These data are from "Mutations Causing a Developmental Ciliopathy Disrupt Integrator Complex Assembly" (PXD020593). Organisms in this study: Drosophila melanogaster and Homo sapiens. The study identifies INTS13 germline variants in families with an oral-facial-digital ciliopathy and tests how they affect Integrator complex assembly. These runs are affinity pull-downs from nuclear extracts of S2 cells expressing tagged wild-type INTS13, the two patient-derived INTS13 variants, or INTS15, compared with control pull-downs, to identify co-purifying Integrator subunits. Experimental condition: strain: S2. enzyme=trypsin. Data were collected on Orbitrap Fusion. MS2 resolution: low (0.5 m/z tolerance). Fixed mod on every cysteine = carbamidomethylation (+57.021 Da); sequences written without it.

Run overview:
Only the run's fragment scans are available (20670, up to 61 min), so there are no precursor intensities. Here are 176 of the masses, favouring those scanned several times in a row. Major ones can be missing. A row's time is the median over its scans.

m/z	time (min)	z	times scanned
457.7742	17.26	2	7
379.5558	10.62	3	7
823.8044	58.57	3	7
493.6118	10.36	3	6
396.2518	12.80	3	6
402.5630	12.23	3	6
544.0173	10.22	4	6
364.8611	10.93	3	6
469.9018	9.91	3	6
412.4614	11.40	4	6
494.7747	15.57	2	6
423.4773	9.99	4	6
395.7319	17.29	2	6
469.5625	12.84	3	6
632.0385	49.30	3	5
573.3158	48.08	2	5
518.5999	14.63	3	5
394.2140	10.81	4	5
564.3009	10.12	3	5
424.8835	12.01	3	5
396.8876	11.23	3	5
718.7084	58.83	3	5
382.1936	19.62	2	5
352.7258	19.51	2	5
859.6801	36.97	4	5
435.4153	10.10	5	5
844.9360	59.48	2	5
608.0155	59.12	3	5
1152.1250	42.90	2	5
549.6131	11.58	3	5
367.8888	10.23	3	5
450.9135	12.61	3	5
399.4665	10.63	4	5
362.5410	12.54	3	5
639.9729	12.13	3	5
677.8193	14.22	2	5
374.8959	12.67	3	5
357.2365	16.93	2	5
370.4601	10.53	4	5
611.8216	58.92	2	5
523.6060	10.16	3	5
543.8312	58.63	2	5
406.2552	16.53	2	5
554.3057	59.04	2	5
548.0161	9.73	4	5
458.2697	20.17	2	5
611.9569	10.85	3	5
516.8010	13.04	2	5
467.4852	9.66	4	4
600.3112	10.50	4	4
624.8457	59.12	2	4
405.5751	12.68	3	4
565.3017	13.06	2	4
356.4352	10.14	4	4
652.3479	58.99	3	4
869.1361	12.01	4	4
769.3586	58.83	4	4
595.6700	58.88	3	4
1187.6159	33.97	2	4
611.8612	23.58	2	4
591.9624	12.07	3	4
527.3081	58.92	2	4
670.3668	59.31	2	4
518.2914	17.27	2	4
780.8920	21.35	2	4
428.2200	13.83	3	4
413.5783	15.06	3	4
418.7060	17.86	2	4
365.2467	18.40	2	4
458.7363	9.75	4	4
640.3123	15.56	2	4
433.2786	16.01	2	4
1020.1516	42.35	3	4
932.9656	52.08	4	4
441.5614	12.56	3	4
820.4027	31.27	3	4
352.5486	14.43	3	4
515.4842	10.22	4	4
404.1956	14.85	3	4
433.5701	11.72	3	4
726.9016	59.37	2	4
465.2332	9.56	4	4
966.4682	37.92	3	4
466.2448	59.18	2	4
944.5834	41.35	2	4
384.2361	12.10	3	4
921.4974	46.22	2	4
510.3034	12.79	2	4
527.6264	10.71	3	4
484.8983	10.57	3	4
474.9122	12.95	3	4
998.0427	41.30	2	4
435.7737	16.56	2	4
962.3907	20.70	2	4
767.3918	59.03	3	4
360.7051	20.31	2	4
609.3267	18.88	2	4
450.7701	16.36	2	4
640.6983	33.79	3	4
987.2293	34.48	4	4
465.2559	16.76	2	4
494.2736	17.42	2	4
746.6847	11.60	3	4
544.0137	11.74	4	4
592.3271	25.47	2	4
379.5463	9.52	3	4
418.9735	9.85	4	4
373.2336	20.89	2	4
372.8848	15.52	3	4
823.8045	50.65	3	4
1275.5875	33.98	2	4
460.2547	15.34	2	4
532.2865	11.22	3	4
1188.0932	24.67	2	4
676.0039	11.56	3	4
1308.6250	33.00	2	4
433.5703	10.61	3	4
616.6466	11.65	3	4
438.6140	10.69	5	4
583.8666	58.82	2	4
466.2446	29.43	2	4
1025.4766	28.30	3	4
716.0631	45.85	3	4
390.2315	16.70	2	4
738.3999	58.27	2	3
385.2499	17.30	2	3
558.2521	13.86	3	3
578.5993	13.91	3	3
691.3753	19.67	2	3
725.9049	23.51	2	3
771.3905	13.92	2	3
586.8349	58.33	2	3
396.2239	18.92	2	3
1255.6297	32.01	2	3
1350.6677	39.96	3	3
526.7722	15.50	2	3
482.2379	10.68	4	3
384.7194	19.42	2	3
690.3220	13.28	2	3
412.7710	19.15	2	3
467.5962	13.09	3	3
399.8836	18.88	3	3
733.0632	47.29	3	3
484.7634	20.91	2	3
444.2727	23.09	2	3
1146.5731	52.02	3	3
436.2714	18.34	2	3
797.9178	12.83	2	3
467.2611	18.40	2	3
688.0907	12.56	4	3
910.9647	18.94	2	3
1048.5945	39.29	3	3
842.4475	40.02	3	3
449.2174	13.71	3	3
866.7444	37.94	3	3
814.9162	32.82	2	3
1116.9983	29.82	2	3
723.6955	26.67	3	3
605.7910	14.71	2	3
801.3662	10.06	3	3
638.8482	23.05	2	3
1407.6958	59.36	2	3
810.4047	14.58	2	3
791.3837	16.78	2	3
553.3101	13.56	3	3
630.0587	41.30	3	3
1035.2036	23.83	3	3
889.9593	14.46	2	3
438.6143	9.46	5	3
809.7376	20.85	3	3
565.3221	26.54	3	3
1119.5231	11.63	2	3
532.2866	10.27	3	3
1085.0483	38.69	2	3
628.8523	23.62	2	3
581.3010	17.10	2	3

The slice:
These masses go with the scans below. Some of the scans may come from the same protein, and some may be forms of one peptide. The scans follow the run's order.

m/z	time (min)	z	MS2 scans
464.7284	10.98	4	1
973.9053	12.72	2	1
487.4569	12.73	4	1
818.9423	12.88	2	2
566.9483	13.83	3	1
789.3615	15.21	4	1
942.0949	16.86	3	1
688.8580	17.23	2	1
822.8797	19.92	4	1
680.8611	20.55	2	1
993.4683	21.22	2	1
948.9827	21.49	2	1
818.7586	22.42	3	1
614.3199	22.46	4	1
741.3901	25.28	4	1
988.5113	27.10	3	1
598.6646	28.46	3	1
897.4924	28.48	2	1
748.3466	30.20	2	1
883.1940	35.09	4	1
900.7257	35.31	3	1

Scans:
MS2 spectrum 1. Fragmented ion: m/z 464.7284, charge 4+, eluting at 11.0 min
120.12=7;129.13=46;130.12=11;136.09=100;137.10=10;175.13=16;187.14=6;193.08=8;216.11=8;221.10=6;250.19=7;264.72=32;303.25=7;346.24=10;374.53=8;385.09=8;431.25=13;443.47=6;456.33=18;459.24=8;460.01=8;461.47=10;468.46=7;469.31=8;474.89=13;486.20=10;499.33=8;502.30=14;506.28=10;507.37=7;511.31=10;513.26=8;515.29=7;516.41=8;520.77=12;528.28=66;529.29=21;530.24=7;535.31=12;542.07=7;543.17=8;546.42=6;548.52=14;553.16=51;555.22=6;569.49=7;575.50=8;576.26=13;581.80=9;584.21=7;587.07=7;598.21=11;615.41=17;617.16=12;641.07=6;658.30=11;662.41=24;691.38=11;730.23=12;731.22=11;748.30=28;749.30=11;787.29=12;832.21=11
Potential peptides: {"LTRDEDTNYGYPQKR": "99%"}
From: Small ribosomal subunit protein RACK1 (Rack1, O18640)
What each peak is:
Imm-Y: 136.09
y4: 528.28
y4²⁺: 264.72
y6: 748.30
y4 isotope: 529.29
y7²⁺: 456.33
b5: 615.41
y1: 175.13
y3: 431.25
b6: 730.23
y5: 691.38
y6 isotope: 749.30
b4: 486.20
y5²⁺: 346.24
y4-NH3: 511.31
y14³⁺: 581.80
y8²⁺: 513.26
y3²⁺: 216.11
b4-NH3: 469.31
y2: 303.25
a2: 187.14

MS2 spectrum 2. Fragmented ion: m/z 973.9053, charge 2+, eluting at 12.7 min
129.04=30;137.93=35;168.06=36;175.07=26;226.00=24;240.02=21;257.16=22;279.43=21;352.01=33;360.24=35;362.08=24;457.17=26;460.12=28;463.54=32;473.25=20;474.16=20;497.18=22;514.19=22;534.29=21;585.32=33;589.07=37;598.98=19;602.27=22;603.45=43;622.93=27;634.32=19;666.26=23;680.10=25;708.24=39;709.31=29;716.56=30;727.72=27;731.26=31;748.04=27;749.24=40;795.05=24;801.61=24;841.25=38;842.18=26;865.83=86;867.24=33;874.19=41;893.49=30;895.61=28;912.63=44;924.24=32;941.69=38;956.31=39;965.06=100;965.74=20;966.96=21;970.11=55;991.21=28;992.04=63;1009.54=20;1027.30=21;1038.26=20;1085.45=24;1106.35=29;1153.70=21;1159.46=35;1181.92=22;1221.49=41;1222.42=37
Potential peptides: {"SEKDEHDDEMEELGQR": "99%"}
From: Regulatory protein zeste (prod, Q7JNE1)
What each peak is:
precursor-H2O²⁺: 965.06
y14²⁺: 865.83
y10: 1221.49
b8: 956.31
b6-H2O: 708.24
b7: 841.25
b5: 589.07
y10 isotope: 1222.42
y3: 360.24
y6: 731.26
y9: 1106.35
b4: 460.12
y1: 175.07
b7 isotope: 842.18
b9: 1085.45
y5: 602.27
y4: 473.25

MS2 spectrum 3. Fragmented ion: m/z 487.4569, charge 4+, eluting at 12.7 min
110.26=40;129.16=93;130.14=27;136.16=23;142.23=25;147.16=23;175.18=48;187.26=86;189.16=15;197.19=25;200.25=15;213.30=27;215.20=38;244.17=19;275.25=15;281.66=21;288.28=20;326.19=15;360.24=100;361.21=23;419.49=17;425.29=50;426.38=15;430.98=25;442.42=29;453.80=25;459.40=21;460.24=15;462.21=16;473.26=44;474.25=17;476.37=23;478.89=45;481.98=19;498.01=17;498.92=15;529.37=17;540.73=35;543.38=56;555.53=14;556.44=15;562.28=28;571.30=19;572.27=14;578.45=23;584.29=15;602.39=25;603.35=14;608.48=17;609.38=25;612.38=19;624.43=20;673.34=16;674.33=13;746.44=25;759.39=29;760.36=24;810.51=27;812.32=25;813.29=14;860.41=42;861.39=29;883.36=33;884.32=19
The same neutral mass as scan 2, in a different charge state and at about the same time. Shared peaks include that scan's y1, y3, y4 and y5.
Potential peptides: {"SEKDEHDDEMEELGQR": "99%"}
From: Regulatory protein zeste (prod, Q7JNE1)
What each peak is:
y3: 360.24
b9²⁺: 543.38
y1: 175.18
b8²⁺: 478.89
y4: 473.26
Imm-H: 110.26
y5: 602.39
y3 isotope: 361.21
b5-H2O: 571.30
y4 isotope: 474.25
b11²⁺: 673.34
a2: 189.16

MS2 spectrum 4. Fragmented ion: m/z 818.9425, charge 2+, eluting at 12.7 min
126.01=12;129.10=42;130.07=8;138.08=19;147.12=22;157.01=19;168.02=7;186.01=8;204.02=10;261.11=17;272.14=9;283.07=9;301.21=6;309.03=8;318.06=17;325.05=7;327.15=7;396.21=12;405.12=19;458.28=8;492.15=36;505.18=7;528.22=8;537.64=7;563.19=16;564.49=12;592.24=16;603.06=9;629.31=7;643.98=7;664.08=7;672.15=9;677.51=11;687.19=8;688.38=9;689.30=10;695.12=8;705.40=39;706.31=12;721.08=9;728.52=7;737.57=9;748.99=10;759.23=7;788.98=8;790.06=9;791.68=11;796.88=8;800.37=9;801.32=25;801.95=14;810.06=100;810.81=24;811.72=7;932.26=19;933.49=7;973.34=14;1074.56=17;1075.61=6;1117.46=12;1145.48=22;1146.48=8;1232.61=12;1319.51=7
Potential peptides: {"RPAAPVINPGTASSGNK": "99%"}
From: Regulatory protein zeste (prod, Q7JNE1)
What each peak is:
precursor-H2O²⁺: 810.06
a1: 129.10
b7: 705.40
y5: 492.15
y9-NH3 or b8-H2O: 801.32
y1: 147.12
b12: 1145.48
y10: 932.26
y4: 405.12
y2: 261.11
b11: 1074.56
y3: 318.06
y6: 563.19
b6: 592.24
b10: 973.34
b4: 396.21
b7 isotope: 706.31
b13: 1232.61
b7-NH3: 688.38
y9-H2O: 800.37
b12 isotope: 1146.48
b14: 1319.51
b11²⁺: 537.64
b3: 325.05
y3-NH3: 301.21
b11 isotope: 1075.61

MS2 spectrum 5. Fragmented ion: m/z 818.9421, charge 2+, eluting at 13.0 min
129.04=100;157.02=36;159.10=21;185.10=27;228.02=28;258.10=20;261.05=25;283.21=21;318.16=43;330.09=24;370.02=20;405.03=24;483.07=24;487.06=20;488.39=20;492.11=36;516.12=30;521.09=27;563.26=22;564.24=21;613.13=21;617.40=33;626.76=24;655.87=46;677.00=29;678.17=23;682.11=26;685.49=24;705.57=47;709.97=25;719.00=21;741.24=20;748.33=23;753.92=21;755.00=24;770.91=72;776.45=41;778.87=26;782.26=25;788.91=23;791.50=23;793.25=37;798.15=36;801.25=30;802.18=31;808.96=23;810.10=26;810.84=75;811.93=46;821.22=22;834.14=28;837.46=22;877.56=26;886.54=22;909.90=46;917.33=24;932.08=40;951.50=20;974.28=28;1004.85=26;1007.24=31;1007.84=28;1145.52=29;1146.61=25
The same precursor as scan 4 and at about the same time. Shared peaks include that scan's b7, b12, y2, y3, y4, y5, y6 and y10.
Potential peptides: {"RPAAPVINPGTASSGNK": "99%"}
From: Regulatory protein zeste (prod, Q7JNE1)
What each peak is:
a1: 129.04
precursor-NH3²⁺: 810.84
b7: 705.57
y3: 318.16
y10: 932.08
y5: 492.11
y9-NH3 or b8-H2O: 801.25
b12: 1145.52
precursor-H2O²⁺: 810.10
b12 isotope: 1146.61
y2: 261.05
y4: 405.03
y6: 563.26

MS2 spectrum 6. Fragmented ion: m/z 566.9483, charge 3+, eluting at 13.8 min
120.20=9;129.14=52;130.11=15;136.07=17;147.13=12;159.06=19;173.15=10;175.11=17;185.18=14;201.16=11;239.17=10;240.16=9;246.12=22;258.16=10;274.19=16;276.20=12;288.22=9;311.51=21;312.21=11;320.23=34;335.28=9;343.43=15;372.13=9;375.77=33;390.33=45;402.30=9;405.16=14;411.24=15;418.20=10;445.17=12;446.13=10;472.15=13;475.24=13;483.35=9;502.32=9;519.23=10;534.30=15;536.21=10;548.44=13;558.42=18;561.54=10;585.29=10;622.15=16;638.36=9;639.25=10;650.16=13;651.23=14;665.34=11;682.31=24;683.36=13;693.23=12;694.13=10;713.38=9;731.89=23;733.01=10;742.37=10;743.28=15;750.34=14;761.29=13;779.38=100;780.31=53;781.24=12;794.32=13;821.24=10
Potential peptides: {"CISNM[+15.9949]QAVPPLHSTK": "99%"}
From: Regulatory protein zeste (prod, Q7JNE1)
What each peak is:
y7: 779.38
y7 isotope: 780.31
y1-H2O: 129.14
y7²⁺: 390.33
b6²⁺: 375.77
y6: 682.31
a2: 246.12
b5: 622.15
b7²⁺: 411.24
y4: 472.15
b4 or y9²⁺: 475.24
y6 isotope: 683.36
y1: 147.13
y6-NH3: 665.34
y5: 585.29
b7: 821.24
y3: 335.28
y13²⁺: 713.38

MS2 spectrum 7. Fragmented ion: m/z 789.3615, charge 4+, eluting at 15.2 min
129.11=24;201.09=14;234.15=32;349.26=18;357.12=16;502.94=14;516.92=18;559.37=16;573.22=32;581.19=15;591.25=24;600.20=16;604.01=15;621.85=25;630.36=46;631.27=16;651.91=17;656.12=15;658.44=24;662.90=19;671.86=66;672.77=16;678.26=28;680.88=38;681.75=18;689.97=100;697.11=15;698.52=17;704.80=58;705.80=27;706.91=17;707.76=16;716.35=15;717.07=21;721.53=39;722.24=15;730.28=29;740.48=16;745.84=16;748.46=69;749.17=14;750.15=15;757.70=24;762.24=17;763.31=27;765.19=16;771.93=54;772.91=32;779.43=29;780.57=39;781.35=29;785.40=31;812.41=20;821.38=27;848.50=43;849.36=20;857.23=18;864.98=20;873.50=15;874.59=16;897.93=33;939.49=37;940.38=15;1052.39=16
Potential peptides: {"NNHHGHN[+0.9840]GYLNTVTVSPDGSLCTSGGKDSK": "85%", "NN[+0.9840]HHGHNGYLNTVTVSPDGSLCTSGGKDSK": "5%", "N[+0.9840]NHHGHNGYLNTVTVSPDGSLCTSGGKDSK": "5%"}
From: Small ribosomal subunit protein RACK1 (Rack1, O18640)
What each peak is, assuming the first:
y15²⁺: 748.46
y14²⁺: 704.80
b11²⁺: 630.36
y17²⁺: 848.50
b12²⁺: 680.88
y9: 939.49
y18²⁺: 897.93
b10²⁺: 573.22
y2: 234.15
y8: 779.43
b13²⁺: 730.28
y7: 678.26
y1-H2O: 129.11
y6: 591.25
b16-H2O²⁺: 864.98
b7: 812.41
b9²⁺: 516.92
y10 or b20²⁺: 1052.39
y9 isotope: 940.38
b6: 697.11
a2: 201.09

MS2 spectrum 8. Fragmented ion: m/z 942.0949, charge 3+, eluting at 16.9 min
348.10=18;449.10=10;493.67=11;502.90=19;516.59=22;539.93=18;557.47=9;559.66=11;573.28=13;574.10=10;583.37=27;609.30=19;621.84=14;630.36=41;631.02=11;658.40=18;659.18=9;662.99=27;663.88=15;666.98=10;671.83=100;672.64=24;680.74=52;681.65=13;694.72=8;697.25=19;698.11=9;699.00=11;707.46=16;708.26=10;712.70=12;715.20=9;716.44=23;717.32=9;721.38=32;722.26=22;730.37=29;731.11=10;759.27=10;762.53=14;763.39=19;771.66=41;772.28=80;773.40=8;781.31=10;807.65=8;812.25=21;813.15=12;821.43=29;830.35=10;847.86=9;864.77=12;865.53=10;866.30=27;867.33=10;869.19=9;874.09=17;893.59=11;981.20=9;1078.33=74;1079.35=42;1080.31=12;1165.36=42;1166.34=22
Compared with scan 7, this peptide measures about 330.15 Da lighter. Shared peaks include scan 7's b6, b7, b9²⁺, b10²⁺, b11²⁺, b12²⁺ and b13²⁺. Shifted by that mass: that scan's y7 to 348.10 (y4 here), y8 to 449.10 (y5 here).
Potential peptides: {"NNHHGHN[+0.9840]GYLNTVTVSPDGSLCTSGGK": "75%", "NN[+0.9840]HHGHNGYLNTVTVSPDGSLCTSGGK": "10%", "N[+0.9840]NHHGHNGYLNTVTVSPDGSLCTSGGK": "5%"}
From: Small ribosomal subunit protein RACK1 (Rack1, O18640)
What each peak is, assuming the first:
b14-H2O²⁺ or b14-NH3²⁺: 772.28
y11: 1078.33
b12²⁺: 680.74
y12: 1165.36
y11 isotope: 1079.35
b11²⁺: 630.36
b13-H2O²⁺: 721.38
b13²⁺: 730.37
b15-H2O²⁺: 821.43
y9: 866.30
b9²⁺: 516.59
y12 isotope: 1166.34
y7: 722.26
b7: 812.25
b6: 697.25
y4: 348.10
b16²⁺: 874.09
b10²⁺: 573.28
b7 isotope: 813.15
b15²⁺: 830.35
b14²⁺: 781.31
y9 isotope: 867.33
y5: 449.10
b6 isotope: 698.11
b8: 869.19

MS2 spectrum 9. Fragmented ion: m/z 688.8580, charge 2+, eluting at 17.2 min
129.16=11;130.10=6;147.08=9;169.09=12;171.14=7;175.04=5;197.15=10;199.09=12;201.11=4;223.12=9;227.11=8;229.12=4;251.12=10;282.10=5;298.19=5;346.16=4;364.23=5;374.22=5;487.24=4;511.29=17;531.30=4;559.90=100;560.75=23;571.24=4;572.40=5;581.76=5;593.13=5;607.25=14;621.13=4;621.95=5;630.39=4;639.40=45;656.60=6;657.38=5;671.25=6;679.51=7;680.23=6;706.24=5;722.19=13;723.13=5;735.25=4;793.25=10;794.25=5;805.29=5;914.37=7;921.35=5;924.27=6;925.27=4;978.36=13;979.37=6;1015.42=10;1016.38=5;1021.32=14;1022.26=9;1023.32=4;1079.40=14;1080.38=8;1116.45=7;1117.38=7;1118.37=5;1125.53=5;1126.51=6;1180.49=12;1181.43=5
Potential peptides: {"VPTTGGETM[+15.9949]LNLK": "99%"}
From: Regulatory protein zeste (prod, Q7JNE1)
What each peak is:
y12²⁺: 639.40
y10: 1079.40
y9: 978.36
a2: 169.09
y11: 1180.49
y1-H2O: 129.16
b2: 197.15
y1: 147.08
y10 isotope: 1080.38
y9 isotope: 979.37
b3: 298.19
y8: 921.35
y3: 374.22
y11 isotope: 1181.43
y6: 735.25
y4: 487.24

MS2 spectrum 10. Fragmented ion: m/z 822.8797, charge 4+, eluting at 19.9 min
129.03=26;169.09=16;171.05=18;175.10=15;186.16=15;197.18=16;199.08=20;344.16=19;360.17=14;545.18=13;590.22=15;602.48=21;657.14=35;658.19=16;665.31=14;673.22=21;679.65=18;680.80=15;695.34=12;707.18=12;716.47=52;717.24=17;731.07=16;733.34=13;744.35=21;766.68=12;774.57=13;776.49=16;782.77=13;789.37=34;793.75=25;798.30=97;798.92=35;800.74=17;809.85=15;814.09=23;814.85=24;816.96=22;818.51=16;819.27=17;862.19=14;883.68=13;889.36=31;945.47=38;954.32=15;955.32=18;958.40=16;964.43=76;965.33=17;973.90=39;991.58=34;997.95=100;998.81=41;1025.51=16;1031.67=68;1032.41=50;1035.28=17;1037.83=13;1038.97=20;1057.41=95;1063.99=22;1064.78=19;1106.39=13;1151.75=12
Against scan 3, the neutral mass is about 1341.69 Da heavier. Shared peaks include that scan's y1, y3 and y5.
Potential peptides: {"VPTTGGETMLNLKSEKDEHDDEMEELGQR": "99%"}
From: Regulatory protein zeste (prod, Q7JNE1)
What each peak is:
y26³⁺: 997.95
y25³⁺: 964.43
y27³⁺: 1031.67
y16²⁺: 973.90
y24³⁺: 945.47
y8: 991.58
y28³⁺: 1063.99
y12²⁺: 744.35
y5: 602.48
b28³⁺: 1038.97
a2: 169.09
b2: 197.18
precursor-H2O⁴⁺: 818.51
y1: 175.10
y3: 360.17
y17²⁺: 1037.83
y9: 1106.39
y19²⁺: 1151.75

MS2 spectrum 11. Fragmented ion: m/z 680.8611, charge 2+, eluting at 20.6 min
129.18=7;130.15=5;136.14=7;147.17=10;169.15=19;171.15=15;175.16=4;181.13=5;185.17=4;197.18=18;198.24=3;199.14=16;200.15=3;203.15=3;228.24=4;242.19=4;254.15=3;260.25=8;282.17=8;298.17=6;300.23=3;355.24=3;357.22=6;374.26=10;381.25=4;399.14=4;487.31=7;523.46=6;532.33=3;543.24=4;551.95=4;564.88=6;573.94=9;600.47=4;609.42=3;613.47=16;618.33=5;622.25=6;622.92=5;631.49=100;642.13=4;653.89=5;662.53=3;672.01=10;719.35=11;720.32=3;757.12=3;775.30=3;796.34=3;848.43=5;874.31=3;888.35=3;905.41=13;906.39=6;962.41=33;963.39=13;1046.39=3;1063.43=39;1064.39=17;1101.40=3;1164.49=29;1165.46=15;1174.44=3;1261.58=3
Relative to scan 9, the neutral mass is about 15.99 Da lighter. Recurring here: scan 9's b2, b3, y1, y3 and y4. Moved by the same mass: scan 9's y6 to 719.35, y8 to 905.41, y9 to 962.41, y10 to 1063.43, y11 to 1164.49.
Potential peptides: {"VPTTGGETMLNLK": "99%"}
From: Regulatory protein zeste (prod, Q7JNE1)
What each peak is:
y12²⁺: 631.49
y10: 1063.43
y9: 962.41
y11: 1164.49
a2: 169.15
b2: 197.18
y10 isotope: 1064.39
y11 isotope: 1165.46
y9 isotope: 963.39
y8: 905.41
y6: 719.35
y3: 374.26
y1: 147.17
precursor-H2O²⁺: 672.01
y11-H2O²⁺: 573.94
y2: 260.25
y4: 487.31
y1-H2O: 129.18
b3: 298.17
y3-NH3: 357.22
y8 isotope: 906.39
y5: 618.33
y7: 848.43
y5-H2O: 600.47
b4-H2O: 381.25
y2-H2O: 242.19
b7: 642.13
b4: 399.14
y8-NH3: 888.35
y12: 1261.58
y6 isotope: 720.32
y10²⁺: 532.33
b9: 874.31
b11: 1101.40

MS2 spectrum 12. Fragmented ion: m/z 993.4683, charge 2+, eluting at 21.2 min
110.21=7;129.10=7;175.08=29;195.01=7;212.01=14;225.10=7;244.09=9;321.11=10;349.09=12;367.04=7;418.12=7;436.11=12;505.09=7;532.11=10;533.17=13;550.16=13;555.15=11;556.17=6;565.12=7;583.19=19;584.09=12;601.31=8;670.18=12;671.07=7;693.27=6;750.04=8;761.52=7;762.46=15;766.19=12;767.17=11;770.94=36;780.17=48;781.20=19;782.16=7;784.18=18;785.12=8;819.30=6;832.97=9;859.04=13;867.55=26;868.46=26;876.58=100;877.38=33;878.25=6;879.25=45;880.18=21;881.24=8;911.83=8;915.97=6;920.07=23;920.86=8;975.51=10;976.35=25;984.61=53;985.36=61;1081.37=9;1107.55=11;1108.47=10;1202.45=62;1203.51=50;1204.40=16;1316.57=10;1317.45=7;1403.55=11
Potential peptides: {"FSPNHSNPIIVSCGWDR": "99%"}
From: Small ribosomal subunit protein RACK1 (Rack1, O18640)
What each peak is:
y15²⁺: 876.58
y10: 1202.45
precursor-NH3²⁺: 985.36
precursor-H2O²⁺: 984.61
y10 isotope: 1203.51
y6: 780.17
y7: 879.25
y13²⁺: 770.94
y1: 175.08
y15-H2O²⁺: 867.55
b9-H2O: 976.35
y16²⁺: 920.07
y7 isotope: 880.18
y6 isotope: 781.20
b5: 583.19
b7: 784.18
y4: 533.17
b7-H2O: 766.19
b6: 670.18
a5: 555.15
b10: 1107.55
y12: 1403.55
y11: 1316.57
b7 isotope: 785.12
y11 isotope: 1317.45
b6 isotope: 671.07
a4: 418.12
b5-H2O: 565.12
y5: 693.27

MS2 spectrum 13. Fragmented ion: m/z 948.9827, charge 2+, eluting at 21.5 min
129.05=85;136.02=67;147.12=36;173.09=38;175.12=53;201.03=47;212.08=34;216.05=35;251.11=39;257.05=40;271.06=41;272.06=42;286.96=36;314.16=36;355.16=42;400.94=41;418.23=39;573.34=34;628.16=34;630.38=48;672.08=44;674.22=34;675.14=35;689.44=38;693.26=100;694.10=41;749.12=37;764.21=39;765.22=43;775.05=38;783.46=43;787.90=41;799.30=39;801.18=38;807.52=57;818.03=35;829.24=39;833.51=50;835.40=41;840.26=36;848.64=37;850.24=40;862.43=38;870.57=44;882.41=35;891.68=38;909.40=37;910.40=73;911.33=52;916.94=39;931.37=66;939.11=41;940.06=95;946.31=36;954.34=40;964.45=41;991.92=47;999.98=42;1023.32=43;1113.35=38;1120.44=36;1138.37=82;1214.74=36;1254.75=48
Potential peptides: {"SLLSTEKDISMTSVETR": "90%"}
From: Regulatory protein zeste (prod, Q7JNE1)
What each peak is:
precursor-H2O²⁺: 940.06
y10: 1138.37
y8: 910.40
y1: 175.12
y8 isotope: 911.33
b2: 201.03
y9: 1023.32
a2: 173.09
b3: 314.16

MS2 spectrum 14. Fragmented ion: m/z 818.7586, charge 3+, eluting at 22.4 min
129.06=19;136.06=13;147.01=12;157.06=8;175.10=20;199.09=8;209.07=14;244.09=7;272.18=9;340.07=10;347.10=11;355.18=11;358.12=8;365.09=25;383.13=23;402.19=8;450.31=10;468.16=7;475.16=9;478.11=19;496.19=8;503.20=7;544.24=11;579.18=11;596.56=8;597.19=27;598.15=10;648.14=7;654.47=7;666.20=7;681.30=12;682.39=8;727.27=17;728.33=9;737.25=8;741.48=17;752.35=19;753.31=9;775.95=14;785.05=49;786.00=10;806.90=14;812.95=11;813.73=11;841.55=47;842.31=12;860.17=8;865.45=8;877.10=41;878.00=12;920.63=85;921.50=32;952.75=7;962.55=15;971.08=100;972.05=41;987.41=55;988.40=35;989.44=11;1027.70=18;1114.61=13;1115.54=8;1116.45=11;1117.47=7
Potential peptides: {"EPSSLTSALSSSDAQQIAHQLKR": "99%"}
From: Regulatory protein zeste (prod, Q7JNE1)
What each peak is:
y18²⁺: 971.08
y17²⁺: 920.63
y14²⁺: 785.05
y15²⁺: 841.55
y16²⁺: 877.10
b6-H2O or y10²⁺: 597.19
b4-H2O: 383.13
y1: 175.10
y6: 752.35
y19²⁺: 1027.70
y13²⁺: 741.48
b2-H2O or y3²⁺: 209.07
y22³⁺ or y14-H2O²⁺: 775.95
y21²⁺: 1114.61
y5: 681.30
precursor-H2O³⁺: 812.95
y4: 544.24
y6 isotope: 753.31
a2: 199.09
y7: 865.45
b5-H2O: 496.19
y1-H2O: 157.06
y11²⁺: 654.47

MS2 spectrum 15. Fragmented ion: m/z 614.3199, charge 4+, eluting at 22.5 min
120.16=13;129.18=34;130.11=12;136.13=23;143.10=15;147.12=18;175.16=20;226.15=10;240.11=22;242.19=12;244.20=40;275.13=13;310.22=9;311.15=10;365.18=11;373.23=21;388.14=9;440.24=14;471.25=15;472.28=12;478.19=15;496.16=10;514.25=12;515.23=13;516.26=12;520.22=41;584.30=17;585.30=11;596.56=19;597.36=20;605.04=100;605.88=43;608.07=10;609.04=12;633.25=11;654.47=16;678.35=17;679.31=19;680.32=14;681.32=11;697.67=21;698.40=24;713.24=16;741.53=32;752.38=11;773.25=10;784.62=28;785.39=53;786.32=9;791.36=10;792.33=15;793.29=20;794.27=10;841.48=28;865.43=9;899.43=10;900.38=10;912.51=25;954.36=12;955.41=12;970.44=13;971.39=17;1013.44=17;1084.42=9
The same neutral mass as scan 14, in a different charge state and at about the same time. The peaks in common include scan 14's y1, y6, y7, y11²⁺, y13²⁺, y14²⁺, y15²⁺ and y18²⁺.
Potential peptides: {"EPSSLTSALSSSDAQQIAHQLKR": "99%"}
From: Regulatory protein zeste (prod, Q7JNE1)
What each peak is:
y14²⁺: 785.39
y13²⁺: 741.53
y15²⁺: 841.48
y1: 175.16
y18²⁺: 971.39
y11²⁺: 654.47
b5: 514.25
y6: 752.38
b5-H2O: 496.16
b8: 773.25
y7: 865.43

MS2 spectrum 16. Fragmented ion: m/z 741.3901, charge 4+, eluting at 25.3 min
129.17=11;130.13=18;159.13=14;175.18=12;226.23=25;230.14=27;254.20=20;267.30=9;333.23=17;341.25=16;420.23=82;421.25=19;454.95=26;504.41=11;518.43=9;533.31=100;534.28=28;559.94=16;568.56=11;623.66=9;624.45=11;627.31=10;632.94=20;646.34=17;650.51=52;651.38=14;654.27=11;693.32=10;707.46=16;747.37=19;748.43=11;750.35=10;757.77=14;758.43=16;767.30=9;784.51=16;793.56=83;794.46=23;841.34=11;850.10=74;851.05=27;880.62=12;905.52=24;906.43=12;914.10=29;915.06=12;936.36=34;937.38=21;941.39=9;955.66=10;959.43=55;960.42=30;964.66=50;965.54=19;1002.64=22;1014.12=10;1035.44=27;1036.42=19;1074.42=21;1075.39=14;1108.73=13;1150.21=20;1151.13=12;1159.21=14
Potential peptides: {"GTLIGHNGWVTQIATNPKDPDTIISASR": "99%"}
From: Small ribosomal subunit protein RACK1 (Rack1, O18640)
What each peak is:
y5: 533.31
y15²⁺: 793.56
y4: 420.23
y16²⁺: 850.10
y9: 959.43
y12²⁺: 650.51
y18²⁺: 964.66
b9: 936.36
y9 isotope: 960.42
y17²⁺: 914.10
y5 isotope: 534.28
b10: 1035.44
b19²⁺: 1002.64
y10: 1074.42
b9 isotope: 937.38
b12²⁺: 632.94
y7: 747.37
b10 isotope: 1036.42
y4 isotope: 421.25
y3: 333.23
y6: 646.34
y13²⁺: 707.46
b22²⁺: 1159.21
y10 isotope: 1075.39
b21²⁺: 1108.73
y1: 175.18
y7 isotope: 748.43
b8: 750.35
y19²⁺: 1014.12
b7: 693.32
b10²⁺: 518.43
y5²⁺: 267.30
y9-H2O: 941.39

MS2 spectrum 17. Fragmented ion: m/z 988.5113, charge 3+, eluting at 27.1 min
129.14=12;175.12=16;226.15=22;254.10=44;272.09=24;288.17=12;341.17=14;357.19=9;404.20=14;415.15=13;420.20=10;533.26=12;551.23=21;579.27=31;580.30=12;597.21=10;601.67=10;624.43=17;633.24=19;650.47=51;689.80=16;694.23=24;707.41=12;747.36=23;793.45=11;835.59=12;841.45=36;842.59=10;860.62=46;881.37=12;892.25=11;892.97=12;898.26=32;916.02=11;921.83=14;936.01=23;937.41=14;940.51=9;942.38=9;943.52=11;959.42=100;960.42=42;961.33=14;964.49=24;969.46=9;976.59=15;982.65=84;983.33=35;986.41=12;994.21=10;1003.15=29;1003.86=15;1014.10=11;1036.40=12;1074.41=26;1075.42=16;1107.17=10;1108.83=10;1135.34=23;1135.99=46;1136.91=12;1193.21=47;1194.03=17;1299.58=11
Against scan 16, this peptide measures about 0.98 Da heavier. The peaks in common include scan 16's y7, y9, y10, y12²⁺, y13²⁺, y15²⁺, y18²⁺ and y19²⁺.
Potential peptides: {"GTLIGHN[+0.9840]GWVTQIATNPKDPDTIISASR": "98%"}
From: Small ribosomal subunit protein RACK1 (Rack1, O18640)
What each peak is:
y9: 959.42
precursor-H2O³⁺: 982.65
y12²⁺: 650.47
y22²⁺: 1193.21
y21²⁺: 1135.99
y24³⁺: 860.62
b3-H2O: 254.10
y9 isotope: 960.42
y25³⁺: 898.26
b6: 579.27
b19²⁺: 1003.15
y10: 1074.41
b3: 272.09
b7: 694.23
y18²⁺: 964.49
y26³⁺: 936.01
y7: 747.36
a6: 551.23
b12²⁺: 633.24
b13²⁺: 689.80
y1: 175.12
y10 isotope: 1075.42
b9: 937.41
b6 isotope: 580.30
y5: 533.26
y13²⁺: 707.41
b17²⁺: 881.37
b10: 1036.40
y19²⁺: 1014.10
y12: 1299.58
y15²⁺: 793.45
y4: 420.20
y20²⁺: 1107.17
b21²⁺: 1108.83
y27³⁺: 969.46
a4: 357.19
y9-NH3: 942.38

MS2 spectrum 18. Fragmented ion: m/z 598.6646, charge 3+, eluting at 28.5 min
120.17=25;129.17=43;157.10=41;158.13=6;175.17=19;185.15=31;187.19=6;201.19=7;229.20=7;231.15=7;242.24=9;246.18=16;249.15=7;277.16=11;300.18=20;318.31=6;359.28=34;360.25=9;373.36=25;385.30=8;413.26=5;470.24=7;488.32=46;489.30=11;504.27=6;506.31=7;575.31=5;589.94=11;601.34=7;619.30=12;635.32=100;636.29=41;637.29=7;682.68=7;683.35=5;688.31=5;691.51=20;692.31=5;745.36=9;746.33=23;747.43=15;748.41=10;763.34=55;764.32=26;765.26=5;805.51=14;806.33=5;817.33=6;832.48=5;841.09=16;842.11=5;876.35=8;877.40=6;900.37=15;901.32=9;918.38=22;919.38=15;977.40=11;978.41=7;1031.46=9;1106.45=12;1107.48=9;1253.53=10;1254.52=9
Potential peptides: {"LADIKFETLQFEIAR": "99%"}
From: Regulatory protein zeste (prod, Q7JNE1)
What each peak is:
y5: 635.32
y6: 763.34
y4: 488.32
y1-H2O or a2: 157.10
y5 isotope: 636.29
y3: 359.28
b2: 185.15
y6 isotope: 764.32
Imm-F: 120.17
y6-NH3: 746.33
b8: 918.38
b3: 300.18
y11²⁺: 691.51
y1: 175.17
y2: 246.18
y14²⁺: 841.09
b8 isotope: 919.38
y13²⁺: 805.51
y10: 1253.53
y10 isotope: 1254.52
b9: 1031.46
y3 isotope: 360.25
y6-H2O: 745.36
a4: 385.30
y2-NH3: 229.20
y4-H2O: 470.24
b7: 817.33
y5²⁺: 318.31
b4: 413.26
b6: 688.31

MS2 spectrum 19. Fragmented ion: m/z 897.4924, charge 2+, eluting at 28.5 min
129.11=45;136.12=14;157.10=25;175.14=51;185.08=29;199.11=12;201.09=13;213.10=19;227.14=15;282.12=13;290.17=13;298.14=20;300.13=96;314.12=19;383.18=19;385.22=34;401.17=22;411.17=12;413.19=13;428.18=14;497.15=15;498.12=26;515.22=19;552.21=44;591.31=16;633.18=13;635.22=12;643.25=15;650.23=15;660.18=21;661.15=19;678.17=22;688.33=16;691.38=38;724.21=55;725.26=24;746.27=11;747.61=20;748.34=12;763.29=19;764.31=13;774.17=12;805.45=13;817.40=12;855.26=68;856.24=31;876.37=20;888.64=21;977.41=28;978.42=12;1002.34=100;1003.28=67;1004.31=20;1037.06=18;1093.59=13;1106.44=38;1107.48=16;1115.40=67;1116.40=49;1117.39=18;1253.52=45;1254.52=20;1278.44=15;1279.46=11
Same neutral mass as scan 18, at another charge and at about the same time. Shared peaks include that scan's b6, b7, y1, y5, y6, y10, y11²⁺ and y13²⁺.
Potential peptides: {"LADIKFETLQFEIAR": "99%"}
From: Regulatory protein zeste (prod, Q7JNE1)
What each peak is:
b3: 300.13
y1: 175.14
y10: 1253.52
y9: 1106.44
y11²⁺: 691.38
a4: 385.22
b2: 185.08
y8: 977.41
a2 or y1-H2O: 157.10
precursor-H2O²⁺: 888.64
y10 isotope: 1254.52
y7: 876.37
y6: 763.29
y9 isotope: 1107.48
b6: 688.33
b4: 413.19
y13²⁺: 805.45
b3-H2O: 282.12
b7: 817.40
y8 isotope: 978.42
y5: 635.22
y6-NH3: 746.27

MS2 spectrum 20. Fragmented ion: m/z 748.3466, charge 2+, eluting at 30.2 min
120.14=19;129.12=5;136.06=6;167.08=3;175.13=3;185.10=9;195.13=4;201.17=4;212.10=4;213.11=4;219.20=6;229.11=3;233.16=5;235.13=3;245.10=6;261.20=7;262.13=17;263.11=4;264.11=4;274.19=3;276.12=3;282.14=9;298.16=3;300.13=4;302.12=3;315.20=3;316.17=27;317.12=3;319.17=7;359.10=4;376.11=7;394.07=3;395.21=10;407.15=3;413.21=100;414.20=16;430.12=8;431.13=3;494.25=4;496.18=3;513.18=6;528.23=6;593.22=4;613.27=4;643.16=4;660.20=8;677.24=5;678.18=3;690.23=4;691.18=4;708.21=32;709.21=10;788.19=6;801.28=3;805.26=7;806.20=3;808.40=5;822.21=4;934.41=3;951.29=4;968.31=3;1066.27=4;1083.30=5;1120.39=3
Potential peptides: {"FNNPGFQYDPPSL": "99%"}
From: Regulatory protein zeste (prod, Q7JNE1)
What each peak is:
y4: 413.21
y3: 316.17
b2: 262.13
y4 isotope: 414.20
y4-H2O: 395.21
b6-NH3: 660.20
b3: 376.11
b7: 805.26
b5-NH3: 513.18
b2-NH3: 245.10
Imm-Y: 136.06
y5: 528.23
y2: 219.20
b6: 677.24
b3-NH3: 359.10
y2-H2O: 201.17
b8-NH3: 951.29
y3-H2O: 298.16
b8: 968.31
b7 isotope: 806.20
y7-H2O: 801.28

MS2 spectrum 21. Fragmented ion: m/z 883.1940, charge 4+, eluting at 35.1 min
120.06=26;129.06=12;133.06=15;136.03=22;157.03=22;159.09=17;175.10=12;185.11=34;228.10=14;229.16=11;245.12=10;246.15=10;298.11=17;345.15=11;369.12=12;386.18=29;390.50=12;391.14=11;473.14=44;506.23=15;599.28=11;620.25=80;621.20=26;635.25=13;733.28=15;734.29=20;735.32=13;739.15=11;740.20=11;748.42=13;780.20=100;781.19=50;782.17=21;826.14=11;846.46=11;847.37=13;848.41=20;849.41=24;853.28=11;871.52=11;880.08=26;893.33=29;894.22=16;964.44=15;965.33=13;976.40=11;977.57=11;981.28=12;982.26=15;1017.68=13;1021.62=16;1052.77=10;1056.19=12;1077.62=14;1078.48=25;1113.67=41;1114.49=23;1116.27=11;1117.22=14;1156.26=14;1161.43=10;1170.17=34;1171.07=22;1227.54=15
Potential peptides: {"ALLWDLNDGKNLYTLEHNDIINALCFSPNR": "99%"}
From: Small ribosomal subunit protein RACK1 (Rack1, O18640)
What each peak is:
y6: 780.20
y5: 620.25
y6 isotope: 781.19
y4: 473.14
b19²⁺: 1113.67
b2: 185.11
b20²⁺: 1170.17
y3: 386.18
y7: 893.33
Imm-F: 120.06
y5 isotope: 621.20
y9: 1078.48
a2 or y1-H2O: 157.03
Imm-Y: 136.03
b3: 298.11
Imm-W: 159.09
y7 isotope: 894.22
y8: 964.44
y3-NH3: 369.12
y1: 175.10
b18²⁺: 1056.19
b5: 599.28

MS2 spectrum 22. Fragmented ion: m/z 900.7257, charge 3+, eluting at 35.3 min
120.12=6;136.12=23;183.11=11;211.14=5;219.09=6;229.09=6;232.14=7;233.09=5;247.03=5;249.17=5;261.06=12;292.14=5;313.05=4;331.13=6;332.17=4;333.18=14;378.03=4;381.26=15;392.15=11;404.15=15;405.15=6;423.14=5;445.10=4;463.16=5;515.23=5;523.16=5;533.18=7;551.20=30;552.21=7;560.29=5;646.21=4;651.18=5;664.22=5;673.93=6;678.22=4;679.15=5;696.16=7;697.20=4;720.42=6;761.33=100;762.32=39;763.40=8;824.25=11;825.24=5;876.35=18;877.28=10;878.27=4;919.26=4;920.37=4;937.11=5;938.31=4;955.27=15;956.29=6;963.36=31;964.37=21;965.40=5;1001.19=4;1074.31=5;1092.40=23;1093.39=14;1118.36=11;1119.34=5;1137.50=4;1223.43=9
Potential peptides: {"TSSEQYQMYIDMMESDPIFATGR": "99%"}
From: Regulatory protein zeste (prod, Q7JNE1)
What each peak is:
y7: 761.33
y7 isotope: 762.32
y9: 963.36
y5: 551.20
Imm-Y: 136.12
y10: 1092.40
y9 isotope: 964.37
y8: 876.35
y4: 404.15
b8: 955.27
y7²⁺: 381.26
y3: 333.18
y10 isotope: 1093.39
b7: 824.25
b9: 1118.36
y8 isotope: 877.28
y11: 1223.43
b6: 696.16
y5 isotope: 552.21
y2: 232.14
b8 isotope: 956.29
Imm-F: 120.12
b9 isotope: 1119.34
y6: 664.22
b6-NH3: 679.15
b7 isotope: 825.24
b6 isotope: 697.20
y6-H2O: 646.21

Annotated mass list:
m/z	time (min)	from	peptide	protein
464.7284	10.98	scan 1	LTRDEDTNYGYPQKR	Rack1
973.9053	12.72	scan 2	SEKDEHDDEMEELGQR	prod
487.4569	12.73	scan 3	SEKDEHDDEMEELGQR	prod
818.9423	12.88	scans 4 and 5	RPAAPVINPGTASSGNK	prod
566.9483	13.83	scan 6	CISNM[+15.9949]QAVPPLHSTK	prod
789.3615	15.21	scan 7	NNHHGHN[+0.9840]GYLNTVTVSPDGSLCTSGGKDSK (site uncertain)	Rack1
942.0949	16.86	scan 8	NNHHGHN[+0.9840]GYLNTVTVSPDGSLCTSGGK (site uncertain)	Rack1
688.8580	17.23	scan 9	VPTTGGETM[+15.9949]LNLK	prod
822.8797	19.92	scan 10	VPTTGGETMLNLKSEKDEHDDEMEELGQR	prod
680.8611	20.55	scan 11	VPTTGGETMLNLK	prod
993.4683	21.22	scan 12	FSPNHSNPIIVSCGWDR	Rack1
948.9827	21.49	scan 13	SLLSTEKDISMTSVETR	prod
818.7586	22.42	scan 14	EPSSLTSALSSSDAQQIAHQLKR	prod
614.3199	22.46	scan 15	EPSSLTSALSSSDAQQIAHQLKR	prod
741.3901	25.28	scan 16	GTLIGHNGWVTQIATNPKDPDTIISASR	Rack1
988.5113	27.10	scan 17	GTLIGHN[+0.9840]GWVTQIATNPKDPDTIISASR	Rack1
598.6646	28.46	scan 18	LADIKFETLQFEIAR	prod
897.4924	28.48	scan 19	LADIKFETLQFEIAR	prod
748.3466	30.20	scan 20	FNNPGFQYDPPSL	prod
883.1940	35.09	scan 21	ALLWDLNDGKNLYTLEHNDIINALCFSPNR	Rack1
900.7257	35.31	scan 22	TSSEQYQMYIDMMESDPIFATGR	prod

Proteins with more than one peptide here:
- Scans 1, 7, 8, 12, 16, 17 and 21: 6 peptides of Small ribosomal subunit protein RACK1 (Rack1, O18640). These scans cover residues 9-36, 45-59, 157-173 and 187-246 of its 318 residues.
- Scans 2, 3, 4, 5, 6, 9, 10, 11, 13, 14, 15, 18, 19, 20 and 22: 10 peptides of Regulatory protein zeste (prod, Q7JNE1). These scans cover residues 12-34, 87-103, 111-139, 231-247, 276-290, 294-331 and 334-346 of its 346 residues.